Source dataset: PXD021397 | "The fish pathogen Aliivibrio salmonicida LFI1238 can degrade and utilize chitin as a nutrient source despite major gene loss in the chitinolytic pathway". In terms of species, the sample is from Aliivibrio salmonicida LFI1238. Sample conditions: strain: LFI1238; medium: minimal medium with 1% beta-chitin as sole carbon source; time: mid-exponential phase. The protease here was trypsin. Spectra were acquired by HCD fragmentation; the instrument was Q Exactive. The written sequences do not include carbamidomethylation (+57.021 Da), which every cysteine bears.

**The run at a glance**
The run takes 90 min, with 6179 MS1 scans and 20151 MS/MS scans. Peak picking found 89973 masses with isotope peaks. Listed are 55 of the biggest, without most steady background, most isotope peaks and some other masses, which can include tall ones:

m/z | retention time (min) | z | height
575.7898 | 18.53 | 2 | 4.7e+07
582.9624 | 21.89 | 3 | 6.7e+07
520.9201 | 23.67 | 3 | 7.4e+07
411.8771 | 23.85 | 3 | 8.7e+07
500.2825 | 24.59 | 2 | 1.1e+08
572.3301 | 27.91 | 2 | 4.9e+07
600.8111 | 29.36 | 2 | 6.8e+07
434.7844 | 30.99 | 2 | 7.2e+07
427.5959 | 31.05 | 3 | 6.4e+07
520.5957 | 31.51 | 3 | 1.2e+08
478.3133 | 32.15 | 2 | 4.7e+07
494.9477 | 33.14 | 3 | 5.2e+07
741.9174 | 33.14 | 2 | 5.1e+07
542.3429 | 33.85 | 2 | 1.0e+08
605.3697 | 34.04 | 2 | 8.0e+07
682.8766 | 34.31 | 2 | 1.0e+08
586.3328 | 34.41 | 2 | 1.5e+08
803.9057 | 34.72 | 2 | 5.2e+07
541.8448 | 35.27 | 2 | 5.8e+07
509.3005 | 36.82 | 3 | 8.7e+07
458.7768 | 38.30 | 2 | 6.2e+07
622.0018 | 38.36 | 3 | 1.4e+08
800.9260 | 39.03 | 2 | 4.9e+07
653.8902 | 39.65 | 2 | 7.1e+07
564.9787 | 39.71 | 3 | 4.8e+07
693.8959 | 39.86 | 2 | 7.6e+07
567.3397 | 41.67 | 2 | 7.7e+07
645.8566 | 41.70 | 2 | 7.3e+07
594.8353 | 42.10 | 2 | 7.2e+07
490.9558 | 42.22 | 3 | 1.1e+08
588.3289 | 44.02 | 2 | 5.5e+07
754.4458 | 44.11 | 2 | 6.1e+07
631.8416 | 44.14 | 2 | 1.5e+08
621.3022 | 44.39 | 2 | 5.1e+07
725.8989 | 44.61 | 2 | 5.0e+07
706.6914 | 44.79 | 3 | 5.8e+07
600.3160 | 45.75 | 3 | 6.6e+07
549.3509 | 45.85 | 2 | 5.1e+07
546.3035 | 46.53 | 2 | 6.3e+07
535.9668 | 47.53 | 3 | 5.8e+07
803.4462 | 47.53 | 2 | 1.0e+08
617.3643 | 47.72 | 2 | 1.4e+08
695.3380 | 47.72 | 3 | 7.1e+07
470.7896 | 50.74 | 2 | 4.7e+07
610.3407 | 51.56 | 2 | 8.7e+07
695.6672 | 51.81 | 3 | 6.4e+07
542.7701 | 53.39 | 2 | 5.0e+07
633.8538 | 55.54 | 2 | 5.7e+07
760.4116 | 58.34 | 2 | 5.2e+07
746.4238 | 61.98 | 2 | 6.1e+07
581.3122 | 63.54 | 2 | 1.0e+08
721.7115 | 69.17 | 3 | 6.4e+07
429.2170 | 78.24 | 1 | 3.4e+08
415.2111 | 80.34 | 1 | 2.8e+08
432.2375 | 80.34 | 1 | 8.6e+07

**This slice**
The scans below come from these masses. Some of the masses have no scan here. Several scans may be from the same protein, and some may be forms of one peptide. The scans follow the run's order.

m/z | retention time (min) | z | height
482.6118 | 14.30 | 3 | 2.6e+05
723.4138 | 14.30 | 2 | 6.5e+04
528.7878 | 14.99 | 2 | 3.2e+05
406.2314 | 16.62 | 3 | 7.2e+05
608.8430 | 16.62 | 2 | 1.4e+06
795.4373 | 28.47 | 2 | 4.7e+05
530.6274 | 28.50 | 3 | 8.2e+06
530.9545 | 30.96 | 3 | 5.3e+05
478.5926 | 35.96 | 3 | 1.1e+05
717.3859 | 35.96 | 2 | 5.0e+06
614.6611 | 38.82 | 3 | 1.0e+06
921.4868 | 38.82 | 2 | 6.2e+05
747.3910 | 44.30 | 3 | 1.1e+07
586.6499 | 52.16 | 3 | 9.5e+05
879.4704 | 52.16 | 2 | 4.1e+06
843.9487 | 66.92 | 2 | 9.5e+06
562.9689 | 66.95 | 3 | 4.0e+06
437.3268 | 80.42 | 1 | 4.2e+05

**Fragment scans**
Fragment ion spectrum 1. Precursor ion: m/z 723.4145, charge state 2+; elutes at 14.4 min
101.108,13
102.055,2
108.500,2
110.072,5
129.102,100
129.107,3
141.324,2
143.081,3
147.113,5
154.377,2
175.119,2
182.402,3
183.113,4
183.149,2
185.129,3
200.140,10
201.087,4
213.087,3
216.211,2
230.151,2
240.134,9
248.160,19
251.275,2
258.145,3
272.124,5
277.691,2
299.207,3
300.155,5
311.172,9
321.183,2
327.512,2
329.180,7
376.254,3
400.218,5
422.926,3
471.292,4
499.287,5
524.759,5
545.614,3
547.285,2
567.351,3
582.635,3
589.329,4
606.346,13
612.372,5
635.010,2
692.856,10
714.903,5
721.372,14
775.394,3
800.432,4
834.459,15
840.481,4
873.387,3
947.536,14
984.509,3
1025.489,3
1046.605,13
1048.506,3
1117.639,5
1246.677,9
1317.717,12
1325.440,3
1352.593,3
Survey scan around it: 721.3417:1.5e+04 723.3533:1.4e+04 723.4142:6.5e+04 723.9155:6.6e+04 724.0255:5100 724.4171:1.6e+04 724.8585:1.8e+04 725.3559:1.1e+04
First choice: KAEAVLLDTEKTK (0.99)
Source protein: Aminotransferase (aspC, B6EMI6)
Marked peaks:
mz,ion
101.108,a1
102.055,immonium E
129.102,y1-H2O
147.113,y1
183.113,b2-NH3
200.140,b2
201.087,int AE
230.151,y2-H2O
240.134,int EK-H2O
248.160,y2
258.145,int EK
272.124,int AEA
300.155,int EAV
311.172,b3-H2O
329.180,b3
376.254,y3
400.218,b4
471.292,a5
499.287,b5
606.346,y5
612.372,b6
714.903,precursor-NH3²⁺
721.372,y6
834.459,y7
840.481,b8
947.536,y8
1046.605,y9
1117.639,y10
1246.677,y11
1317.717,y12

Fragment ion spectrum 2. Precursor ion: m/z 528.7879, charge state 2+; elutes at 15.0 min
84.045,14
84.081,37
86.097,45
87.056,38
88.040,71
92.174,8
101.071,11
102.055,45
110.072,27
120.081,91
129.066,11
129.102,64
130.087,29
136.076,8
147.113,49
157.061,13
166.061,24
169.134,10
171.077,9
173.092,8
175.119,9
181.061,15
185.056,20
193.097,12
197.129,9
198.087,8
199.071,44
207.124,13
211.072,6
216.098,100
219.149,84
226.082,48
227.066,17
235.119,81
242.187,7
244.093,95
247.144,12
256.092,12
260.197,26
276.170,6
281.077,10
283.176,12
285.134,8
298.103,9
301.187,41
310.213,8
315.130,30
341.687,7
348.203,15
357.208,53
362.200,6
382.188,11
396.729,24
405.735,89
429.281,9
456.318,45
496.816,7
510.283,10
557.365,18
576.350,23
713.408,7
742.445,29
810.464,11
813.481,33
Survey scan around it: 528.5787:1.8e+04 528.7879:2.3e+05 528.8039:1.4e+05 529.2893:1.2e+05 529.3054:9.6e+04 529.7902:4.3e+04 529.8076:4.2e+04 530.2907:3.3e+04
First choice: NEAGQTPVLK (0.99)
Source protein: Aminotransferase (aspC, B6EMI6)
Marked peaks:
mz,ion
84.045,immonium E-H2O
84.081,immonium K-NH3
86.097,immonium L/I
87.056,a1
101.071,immonium Q
102.055,immonium E
129.102,y1-H2O
130.087,y1-NH3
147.113,y1
216.098,a2
226.082,b2-H2O
227.066,b2-NH3
242.187,y2-H2O
244.093,b2
260.197,y2
298.103,b3-NH3
310.213,int PVL
315.130,b3
456.318,y4
557.365,y5
742.445,y7
813.481,y8
Probable second peptide in the scan: FVPHFKPGK/2 at m/z 528.80, with b2 247.144, y3 301.187, y4 429.281, y5 576.350, y6 713.408, y7 810.464

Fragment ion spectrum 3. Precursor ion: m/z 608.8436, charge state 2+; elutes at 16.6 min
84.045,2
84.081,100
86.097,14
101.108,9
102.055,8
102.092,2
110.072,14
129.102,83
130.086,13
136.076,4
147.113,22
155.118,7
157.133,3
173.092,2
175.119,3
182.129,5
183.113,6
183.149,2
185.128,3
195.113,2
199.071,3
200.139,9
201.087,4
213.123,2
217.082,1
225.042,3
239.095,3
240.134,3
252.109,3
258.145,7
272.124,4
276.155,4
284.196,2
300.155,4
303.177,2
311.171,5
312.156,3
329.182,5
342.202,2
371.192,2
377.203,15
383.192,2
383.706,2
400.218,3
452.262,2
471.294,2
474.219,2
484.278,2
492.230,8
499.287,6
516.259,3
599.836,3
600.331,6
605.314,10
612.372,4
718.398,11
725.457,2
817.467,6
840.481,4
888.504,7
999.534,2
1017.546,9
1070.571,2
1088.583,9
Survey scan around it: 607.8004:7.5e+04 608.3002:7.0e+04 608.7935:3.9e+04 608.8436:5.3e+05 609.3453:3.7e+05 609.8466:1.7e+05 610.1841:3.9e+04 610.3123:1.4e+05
Relative to scan 1, this peptide measures about 229.14 Da lighter. Shared peaks include scan 1's b2, b3, b4, b5, b6, b8 and y1. Shifted by that mass: scan 1's y5 to 377.203 (y3 here), y6 to 492.230 (y4 here), y7 to 605.314 (y5 here), y8 to 718.398 (y6 here), y9 to 817.467 (y7 here).
First choice: KAEAVLLDTEK (0.99)
Source protein: Aminotransferase (aspC, B6EMI6)
Marked peaks:
mz,ion
84.045,immonium E-H2O
84.081,immonium K-NH3
86.097,immonium L/I
101.108,a1
102.055,immonium E
129.102,y1-H2O
130.086,y1-NH3
147.113,y1
173.092,int AE-CO
182.129,b2-H2O
183.113,b2-NH3
199.071,int DT-H2O
200.139,b2
201.087,int AE
217.082,int DT
258.145,y2-H2O
272.124,int AEA
276.155,y2
284.196,int AVL
300.155,int EAV
311.171,b3-H2O
312.156,b3-NH3
329.182,b3
342.202,int LLD
371.192,int AEAV
377.203,y3
383.192,b4-NH3
400.218,b4
471.294,a5
474.219,y4-H2O
492.230,y4
499.287,b5
599.836,precursor-H2O²⁺
600.331,precursor-NH3²⁺
605.314,y5
612.372,b6
718.398,y6
725.457,b7
817.467,y7
840.481,b8
888.504,y8
999.534,y9-H2O
1017.546,y9
1070.571,b10
1088.583,y10

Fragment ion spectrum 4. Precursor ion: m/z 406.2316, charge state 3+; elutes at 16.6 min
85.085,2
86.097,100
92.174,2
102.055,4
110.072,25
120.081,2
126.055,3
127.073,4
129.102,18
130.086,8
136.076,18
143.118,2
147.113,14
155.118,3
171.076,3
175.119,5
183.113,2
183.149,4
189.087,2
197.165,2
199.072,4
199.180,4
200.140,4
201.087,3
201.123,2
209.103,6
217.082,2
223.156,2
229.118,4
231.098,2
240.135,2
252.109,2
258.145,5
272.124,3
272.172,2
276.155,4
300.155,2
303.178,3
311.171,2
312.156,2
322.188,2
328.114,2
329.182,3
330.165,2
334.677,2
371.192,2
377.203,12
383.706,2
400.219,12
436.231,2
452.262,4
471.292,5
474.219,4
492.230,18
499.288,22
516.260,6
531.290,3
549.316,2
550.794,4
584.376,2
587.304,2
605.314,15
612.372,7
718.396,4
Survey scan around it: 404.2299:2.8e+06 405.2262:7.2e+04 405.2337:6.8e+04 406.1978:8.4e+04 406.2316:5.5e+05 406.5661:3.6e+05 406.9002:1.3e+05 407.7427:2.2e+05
Same neutral mass as scan 3, at another charge and at about the same time. Recurring here: scan 3's b5, b6, y1, y2, y3, y4, y5 and y6.
First choice: KAEAVLLDTEK (0.99)
Source protein: Aminotransferase (aspC, B6EMI6)
Marked peaks:
mz,ion
86.097,immonium L/I
102.055,immonium E
129.102,y1-H2O
130.086,y1-NH3
147.113,y1
183.113,b2-NH3
189.087,int DT-CO
199.072,int DT-H2O
200.140,b2
201.087,int AE
201.123,int LD-CO
217.082,int DT
229.118,int LD
231.098,int TE
258.145,y2-H2O
272.124,int AEA
276.155,y2
300.155,int EAV
311.171,b3-H2O
312.156,b3-NH3
329.182,b3
330.165,int LDT
371.192,int AEAV
377.203,y3
400.219,b4
471.292,a5
474.219,y4-H2O
492.230,y4
499.288,b5
584.376,a6
587.304,y5-H2O
605.314,y5
612.372,b6
718.396,y6

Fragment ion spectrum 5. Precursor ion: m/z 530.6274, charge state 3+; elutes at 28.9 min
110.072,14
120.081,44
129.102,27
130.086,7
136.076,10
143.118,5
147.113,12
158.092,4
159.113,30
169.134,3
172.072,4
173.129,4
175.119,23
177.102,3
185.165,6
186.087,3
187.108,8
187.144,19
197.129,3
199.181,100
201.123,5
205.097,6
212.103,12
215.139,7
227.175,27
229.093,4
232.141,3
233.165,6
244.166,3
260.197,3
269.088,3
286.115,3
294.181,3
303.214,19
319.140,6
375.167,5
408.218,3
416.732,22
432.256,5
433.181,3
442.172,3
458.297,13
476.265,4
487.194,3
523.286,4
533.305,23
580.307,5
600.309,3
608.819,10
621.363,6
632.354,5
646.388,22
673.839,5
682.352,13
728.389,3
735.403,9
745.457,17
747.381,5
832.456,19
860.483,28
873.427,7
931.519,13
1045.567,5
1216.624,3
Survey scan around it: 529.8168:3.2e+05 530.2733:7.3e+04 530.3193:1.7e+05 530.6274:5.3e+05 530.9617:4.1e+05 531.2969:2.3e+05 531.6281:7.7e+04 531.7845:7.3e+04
First choice: LLFGNNADVITEKR (0.99)
Source protein: Aminotransferase (aspC, B6EMI6)
Marked peaks:
mz,ion
120.081,immonium F
158.092,y1-NH3
172.072,int GN
175.119,y1
177.102,int FG-CO
186.087,int NA
187.144,int IT-CO
197.129,int IT-H2O
199.181,a2
205.097,int FG
215.139,int IT
227.175,b2
229.093,int NN
286.115,int GNN
303.214,y2
319.140,int FGN
432.256,y3
433.181,int FGNN
523.286,y9²⁺
533.305,y4
580.307,y10²⁺
600.309,y11-NH3²⁺
608.819,y11²⁺
646.388,y5
673.839,y12-NH3²⁺
682.352,y12²⁺
745.457,y6
860.483,y7
931.519,y8
1045.567,y9
1216.624,y11
Probable second peptide in the scan: LIPNYPTLK/2 at m/z 529.82, with y1 147.113, y2 260.197, y4 458.297, y5 621.363, y6 735.403, y7 832.456

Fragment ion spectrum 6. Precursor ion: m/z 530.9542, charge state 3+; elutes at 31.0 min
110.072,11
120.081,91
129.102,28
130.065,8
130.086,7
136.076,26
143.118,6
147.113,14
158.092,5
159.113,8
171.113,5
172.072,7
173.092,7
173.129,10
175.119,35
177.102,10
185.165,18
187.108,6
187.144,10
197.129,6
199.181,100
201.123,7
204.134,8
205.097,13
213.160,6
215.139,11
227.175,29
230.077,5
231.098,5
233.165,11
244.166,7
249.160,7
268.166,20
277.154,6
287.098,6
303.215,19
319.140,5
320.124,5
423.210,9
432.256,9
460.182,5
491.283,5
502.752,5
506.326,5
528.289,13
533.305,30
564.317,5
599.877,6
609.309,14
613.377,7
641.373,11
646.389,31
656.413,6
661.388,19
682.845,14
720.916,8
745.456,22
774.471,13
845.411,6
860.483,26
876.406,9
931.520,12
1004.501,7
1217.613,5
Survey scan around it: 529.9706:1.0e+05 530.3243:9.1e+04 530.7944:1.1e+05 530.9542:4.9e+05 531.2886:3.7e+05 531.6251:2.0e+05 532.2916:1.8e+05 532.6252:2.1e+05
First choice: LLFGNN(+0.98)ADVITEKR (0.50) / LLFGN(+0.98)NADVITEKR (0.50)
The site of the modification is ambiguous.
Source protein: Aminotransferase (aspC, B6EMI6)
Marked peaks (top candidate):
mz,ion
120.081,immonium F
158.092,y1-NH3
172.072,int GN
175.119,y1
177.102,int FG-CO
185.165,int VI-CO
187.144,int IT-CO
197.129,int IT-H2O
199.181,a2
205.097,int FG
213.160,int VI
215.139,int IT
227.175,b2
230.077,int NN(+0.98)
231.098,int TE
287.098,int GNN(+0.98)
303.215,y2
319.140,int FGN
432.256,y3
533.305,y4
609.309,y11²⁺
646.389,y5
682.845,y12²⁺
745.456,y6
860.483,y7
931.520,y8
1217.613,y11

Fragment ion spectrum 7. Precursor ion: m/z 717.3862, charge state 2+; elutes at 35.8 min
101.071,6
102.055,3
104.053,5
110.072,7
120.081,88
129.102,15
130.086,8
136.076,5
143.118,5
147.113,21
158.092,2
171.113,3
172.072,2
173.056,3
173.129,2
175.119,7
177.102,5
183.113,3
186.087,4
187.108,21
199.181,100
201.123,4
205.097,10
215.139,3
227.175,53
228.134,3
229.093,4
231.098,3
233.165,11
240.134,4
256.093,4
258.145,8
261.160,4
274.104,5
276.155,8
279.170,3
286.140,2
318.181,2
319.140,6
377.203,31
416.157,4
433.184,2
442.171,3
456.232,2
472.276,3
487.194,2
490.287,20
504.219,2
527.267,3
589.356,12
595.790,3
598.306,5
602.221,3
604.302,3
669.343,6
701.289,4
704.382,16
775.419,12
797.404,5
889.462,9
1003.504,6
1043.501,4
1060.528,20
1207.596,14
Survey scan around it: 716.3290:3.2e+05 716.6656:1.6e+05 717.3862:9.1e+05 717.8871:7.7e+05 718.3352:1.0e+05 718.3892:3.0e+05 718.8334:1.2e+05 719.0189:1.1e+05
Compared with scan 5, this peptide measures about 156.10 Da lighter. The peaks in common include that scan's b2. Moved by the same mass: scan 5's y2 to 147.113 (y1 here), y3 to 276.155 (y2 here), y4 to 377.203 (y3 here), y5 to 490.287 (y4 here), y6 to 589.356 (y5 here).
First choice: LLFGNNADVITEK (0.99)
Source protein: Aminotransferase (aspC, B6EMI6)
Marked peaks:
mz,ion
102.055,immonium E
120.081,immonium F
129.102,y1-H2O
130.086,y1-NH3
147.113,y1
158.092,int NA-CO
172.072,int GN
177.102,int FG-CO
186.087,int NA
199.181,a2
205.097,int FG
215.139,int IT
227.175,b2
229.093,int NN
231.098,int TE
233.165,int LF-CO
258.145,y2-H2O
261.160,int LF
276.155,y2
286.140,int ADV
318.181,int LFG
319.140,int FGN
377.203,y3
433.184,int FGNN
472.276,y4-H2O
490.287,y4
589.356,y5
595.790,y11-NH3²⁺
604.302,y11²⁺
704.382,y6
775.419,y7
889.462,y8
1003.504,y9
1043.501,y10-NH3
1060.528,y10
1207.596,y11

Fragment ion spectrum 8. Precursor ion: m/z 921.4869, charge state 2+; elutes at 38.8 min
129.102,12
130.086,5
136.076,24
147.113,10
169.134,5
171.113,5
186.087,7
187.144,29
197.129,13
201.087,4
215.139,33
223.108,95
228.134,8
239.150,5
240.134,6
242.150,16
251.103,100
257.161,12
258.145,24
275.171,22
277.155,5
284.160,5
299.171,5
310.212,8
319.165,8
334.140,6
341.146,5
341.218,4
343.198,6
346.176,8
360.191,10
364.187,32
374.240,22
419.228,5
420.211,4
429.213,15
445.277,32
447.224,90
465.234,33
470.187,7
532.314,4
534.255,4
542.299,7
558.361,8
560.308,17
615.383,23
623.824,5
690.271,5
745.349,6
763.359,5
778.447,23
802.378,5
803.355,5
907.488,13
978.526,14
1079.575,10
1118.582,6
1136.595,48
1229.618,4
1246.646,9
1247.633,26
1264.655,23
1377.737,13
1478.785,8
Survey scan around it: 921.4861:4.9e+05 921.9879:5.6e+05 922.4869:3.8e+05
First choice: SYLTIQGTAEYGLAVQK (0.99)
Source protein: Aminotransferase (aspC, B6EMI6)
Marked peaks:
mz,ion
129.102,y1-H2O
130.086,y1-NH3
136.076,immonium Y
147.113,y1
171.113,int GL
186.087,int QG
187.144,int LT-CO
197.129,int LT-H2O
201.087,int AE
215.139,int LT
223.108,a2
228.134,int VQ
242.150,int IQ
251.103,b2
257.161,y2-H2O
258.145,y2-NH3
275.171,y2
277.155,int YL
299.171,int IQG
341.218,int GLAV
343.198,int TIQ
346.176,b3-H2O
364.187,b3
374.240,y3
445.277,y4
447.224,b4-H2O
465.234,b4
558.361,y5
560.308,b5-H2O
615.383,y6
623.824,y12-H2O²⁺
778.447,y7
907.488,y8
978.526,y9
1079.575,y10
1118.582,y11-H2O
1136.595,y11
1246.646,y12-H2O
1247.633,y12-NH3
1264.655,y12
1377.737,y13
1478.785,y14

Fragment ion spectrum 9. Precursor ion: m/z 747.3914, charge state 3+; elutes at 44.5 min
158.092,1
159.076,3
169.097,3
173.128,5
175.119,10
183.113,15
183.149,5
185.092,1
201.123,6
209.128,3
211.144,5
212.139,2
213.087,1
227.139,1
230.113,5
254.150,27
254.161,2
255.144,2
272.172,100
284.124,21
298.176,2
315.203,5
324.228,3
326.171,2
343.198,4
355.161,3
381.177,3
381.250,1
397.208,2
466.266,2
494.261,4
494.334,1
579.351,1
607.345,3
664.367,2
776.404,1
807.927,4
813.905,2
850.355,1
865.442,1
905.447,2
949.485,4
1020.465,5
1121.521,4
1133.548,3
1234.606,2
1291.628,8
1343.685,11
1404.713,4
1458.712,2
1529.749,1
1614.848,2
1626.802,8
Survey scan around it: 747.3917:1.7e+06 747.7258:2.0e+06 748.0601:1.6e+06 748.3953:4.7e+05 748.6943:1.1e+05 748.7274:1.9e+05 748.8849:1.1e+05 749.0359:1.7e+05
First choice: ISAAPADPILGLTDEFKNDPR (0.99)
Source protein: Aminotransferase (aspC, B6EMI6)
Marked peaks:
mz,ion
158.092,y1-NH3
159.076,int SA
169.097,int AP
173.128,a2
175.119,y1
183.113,b2-H2O
183.149,int PI-CO
185.092,int DP-CO
201.123,b2
211.144,int PI
213.087,int DP
230.113,int SAA
254.150,b3-H2O
254.161,y2-H2O
255.144,y2-NH3
272.172,y2
284.124,int PAD
315.203,a4
324.228,int PIL
326.171,int DPI
343.198,b4
355.161,int APAD
381.177,int PADP
381.250,int PILG
397.208,int ADPI
494.261,int PADPI
494.334,int PILGL
607.345,int PADPIL
776.404,y6
807.927,y14²⁺
865.442,y15²⁺
905.447,y7
949.485,y17²⁺
1020.465,y8
1121.521,y9
1234.606,y10
1291.628,y11
1404.713,y12
1614.848,y14

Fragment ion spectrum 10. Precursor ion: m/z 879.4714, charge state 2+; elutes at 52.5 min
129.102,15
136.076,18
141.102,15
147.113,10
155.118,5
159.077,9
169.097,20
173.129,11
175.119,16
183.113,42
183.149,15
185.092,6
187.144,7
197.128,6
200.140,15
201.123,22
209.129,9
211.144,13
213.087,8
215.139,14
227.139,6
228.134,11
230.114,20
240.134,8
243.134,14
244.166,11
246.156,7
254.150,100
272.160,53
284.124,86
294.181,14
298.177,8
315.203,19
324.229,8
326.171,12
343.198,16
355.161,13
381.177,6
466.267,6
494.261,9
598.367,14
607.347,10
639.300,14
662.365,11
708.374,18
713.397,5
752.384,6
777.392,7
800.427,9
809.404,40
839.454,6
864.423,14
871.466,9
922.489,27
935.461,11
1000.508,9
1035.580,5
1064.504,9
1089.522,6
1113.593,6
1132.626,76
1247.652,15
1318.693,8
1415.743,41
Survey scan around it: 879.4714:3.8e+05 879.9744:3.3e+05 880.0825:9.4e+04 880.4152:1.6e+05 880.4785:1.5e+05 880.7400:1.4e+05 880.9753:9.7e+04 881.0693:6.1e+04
Against scan 9, the neutral mass is about 482.22 Da lighter. The peaks in common include scan 9's b2 and b4. Shifted by that mass: that scan's y6 to 294.181 (y2 here), y9 to 639.300 (y5 here), y10 to 752.384 (y6 here), y11 to 809.404 (y7 here), y12 to 922.489 (y8 here).
First choice: ISAAPADPILGLTDEFK (0.99)
Source protein: Aminotransferase (aspC, B6EMI6)
Marked peaks:
mz,ion
129.102,y1-H2O
141.102,int AP-CO
147.113,y1
159.077,int SA
169.097,int AP
173.129,a2
183.113,b2-H2O
183.149,int PI-CO
185.092,int DP-CO
187.144,int LT-CO
197.128,int LT-H2O
201.123,b2
211.144,int PI
213.087,int DP
215.139,int LT
230.114,int SAA
240.134,int AAP
244.166,a3
254.150,b3-H2O
272.160,b3
284.124,int PAD
294.181,y2
315.203,a4
324.229,int PIL
326.171,int DPI
343.198,b4
355.161,int APAD
381.177,int PADP
494.261,int PADPI
607.347,int PADPIL
639.300,y5
708.374,y13²⁺
752.384,y6
809.404,y7
922.489,y8
1035.580,y9
1132.626,y10
1247.652,y11
1318.693,y12
1415.743,y13

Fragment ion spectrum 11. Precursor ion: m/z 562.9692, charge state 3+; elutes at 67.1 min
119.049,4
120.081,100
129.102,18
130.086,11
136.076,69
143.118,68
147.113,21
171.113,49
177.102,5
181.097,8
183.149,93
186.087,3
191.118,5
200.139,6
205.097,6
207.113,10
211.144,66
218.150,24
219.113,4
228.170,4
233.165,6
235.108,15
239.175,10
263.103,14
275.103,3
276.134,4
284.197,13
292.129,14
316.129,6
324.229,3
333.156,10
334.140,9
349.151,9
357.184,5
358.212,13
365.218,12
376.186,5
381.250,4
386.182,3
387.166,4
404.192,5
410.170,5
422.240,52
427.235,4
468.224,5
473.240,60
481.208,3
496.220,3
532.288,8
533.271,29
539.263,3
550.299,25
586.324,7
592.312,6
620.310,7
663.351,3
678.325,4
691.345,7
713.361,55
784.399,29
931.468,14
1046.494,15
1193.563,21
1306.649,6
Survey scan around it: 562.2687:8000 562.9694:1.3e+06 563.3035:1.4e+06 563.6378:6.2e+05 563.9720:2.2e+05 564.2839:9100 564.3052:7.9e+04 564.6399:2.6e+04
First choice: GLLPLFDFAYQGFAK (0.99)
Source protein: Aminotransferase (aspC, B6EMI6)
Marked peaks:
mz,ion
120.081,immonium F
129.102,y1-H2O
130.086,y1-NH3
136.076,immonium Y
143.118,a2
147.113,y1
171.113,b2
177.102,int GF-CO
183.149,int LP-CO
186.087,int QG
191.118,int FA-CO
200.139,y2-H2O
205.097,int GF
207.113,int AY-CO
211.144,int LP
218.150,y2
219.113,int FA
235.108,int AY
263.103,int FD
276.134,int GFA
284.197,b3
292.129,int YQ
324.229,int LLP
333.156,int QGF
334.140,int DFA
349.151,int YQG
357.184,y6²⁺
358.212,int PLF
365.218,y3
376.186,int LFD
381.250,b4
404.192,int QGFA
410.170,int FDF
422.240,y4
473.240,int PLFD
481.208,int FDFA
496.220,int YQGF
533.271,y5-NH3
550.299,y5
620.310,int PLFDF
691.345,int PLFDFA
713.361,y6
784.399,y7
931.468,y8
1046.494,y9
1193.563,y10
1306.649,y11

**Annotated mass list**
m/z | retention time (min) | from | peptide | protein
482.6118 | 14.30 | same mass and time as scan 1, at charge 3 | KAEAVLLDTEKTK | aspC
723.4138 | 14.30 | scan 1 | KAEAVLLDTEKTK | aspC
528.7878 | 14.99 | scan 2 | NEAGQTPVLK | aspC
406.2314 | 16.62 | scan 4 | KAEAVLLDTEK | aspC
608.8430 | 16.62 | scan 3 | KAEAVLLDTEK | aspC
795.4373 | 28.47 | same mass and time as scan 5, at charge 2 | LLFGNNADVITEKR | aspC
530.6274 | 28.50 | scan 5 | LLFGNNADVITEKR | aspC
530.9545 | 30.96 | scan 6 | LLFGNN(+0.98)ADVITEKR (site uncertain) | aspC
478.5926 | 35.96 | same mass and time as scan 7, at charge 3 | LLFGNNADVITEK | aspC
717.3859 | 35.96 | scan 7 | LLFGNNADVITEK | aspC
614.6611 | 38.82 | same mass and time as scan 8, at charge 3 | SYLTIQGTAEYGLAVQK | aspC
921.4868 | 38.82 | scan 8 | SYLTIQGTAEYGLAVQK | aspC
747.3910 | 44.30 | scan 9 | ISAAPADPILGLTDEFKNDPR | aspC
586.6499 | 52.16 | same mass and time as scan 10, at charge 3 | ISAAPADPILGLTDEFK | aspC
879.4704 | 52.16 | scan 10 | ISAAPADPILGLTDEFK | aspC
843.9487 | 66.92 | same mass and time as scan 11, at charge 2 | GLLPLFDFAYQGFAK | aspC
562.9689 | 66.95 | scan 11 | GLLPLFDFAYQGFAK | aspC
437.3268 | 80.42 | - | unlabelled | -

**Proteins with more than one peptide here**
- Scans 1, 2, 3, 4, 5, 6, 7, 8, 9, 10 and 11: 9 peptides of Aminotransferase (aspC, B6EMI6). These scans cover residues 8-28, 41-50, 54-97 and 208-222 of its 399 residues.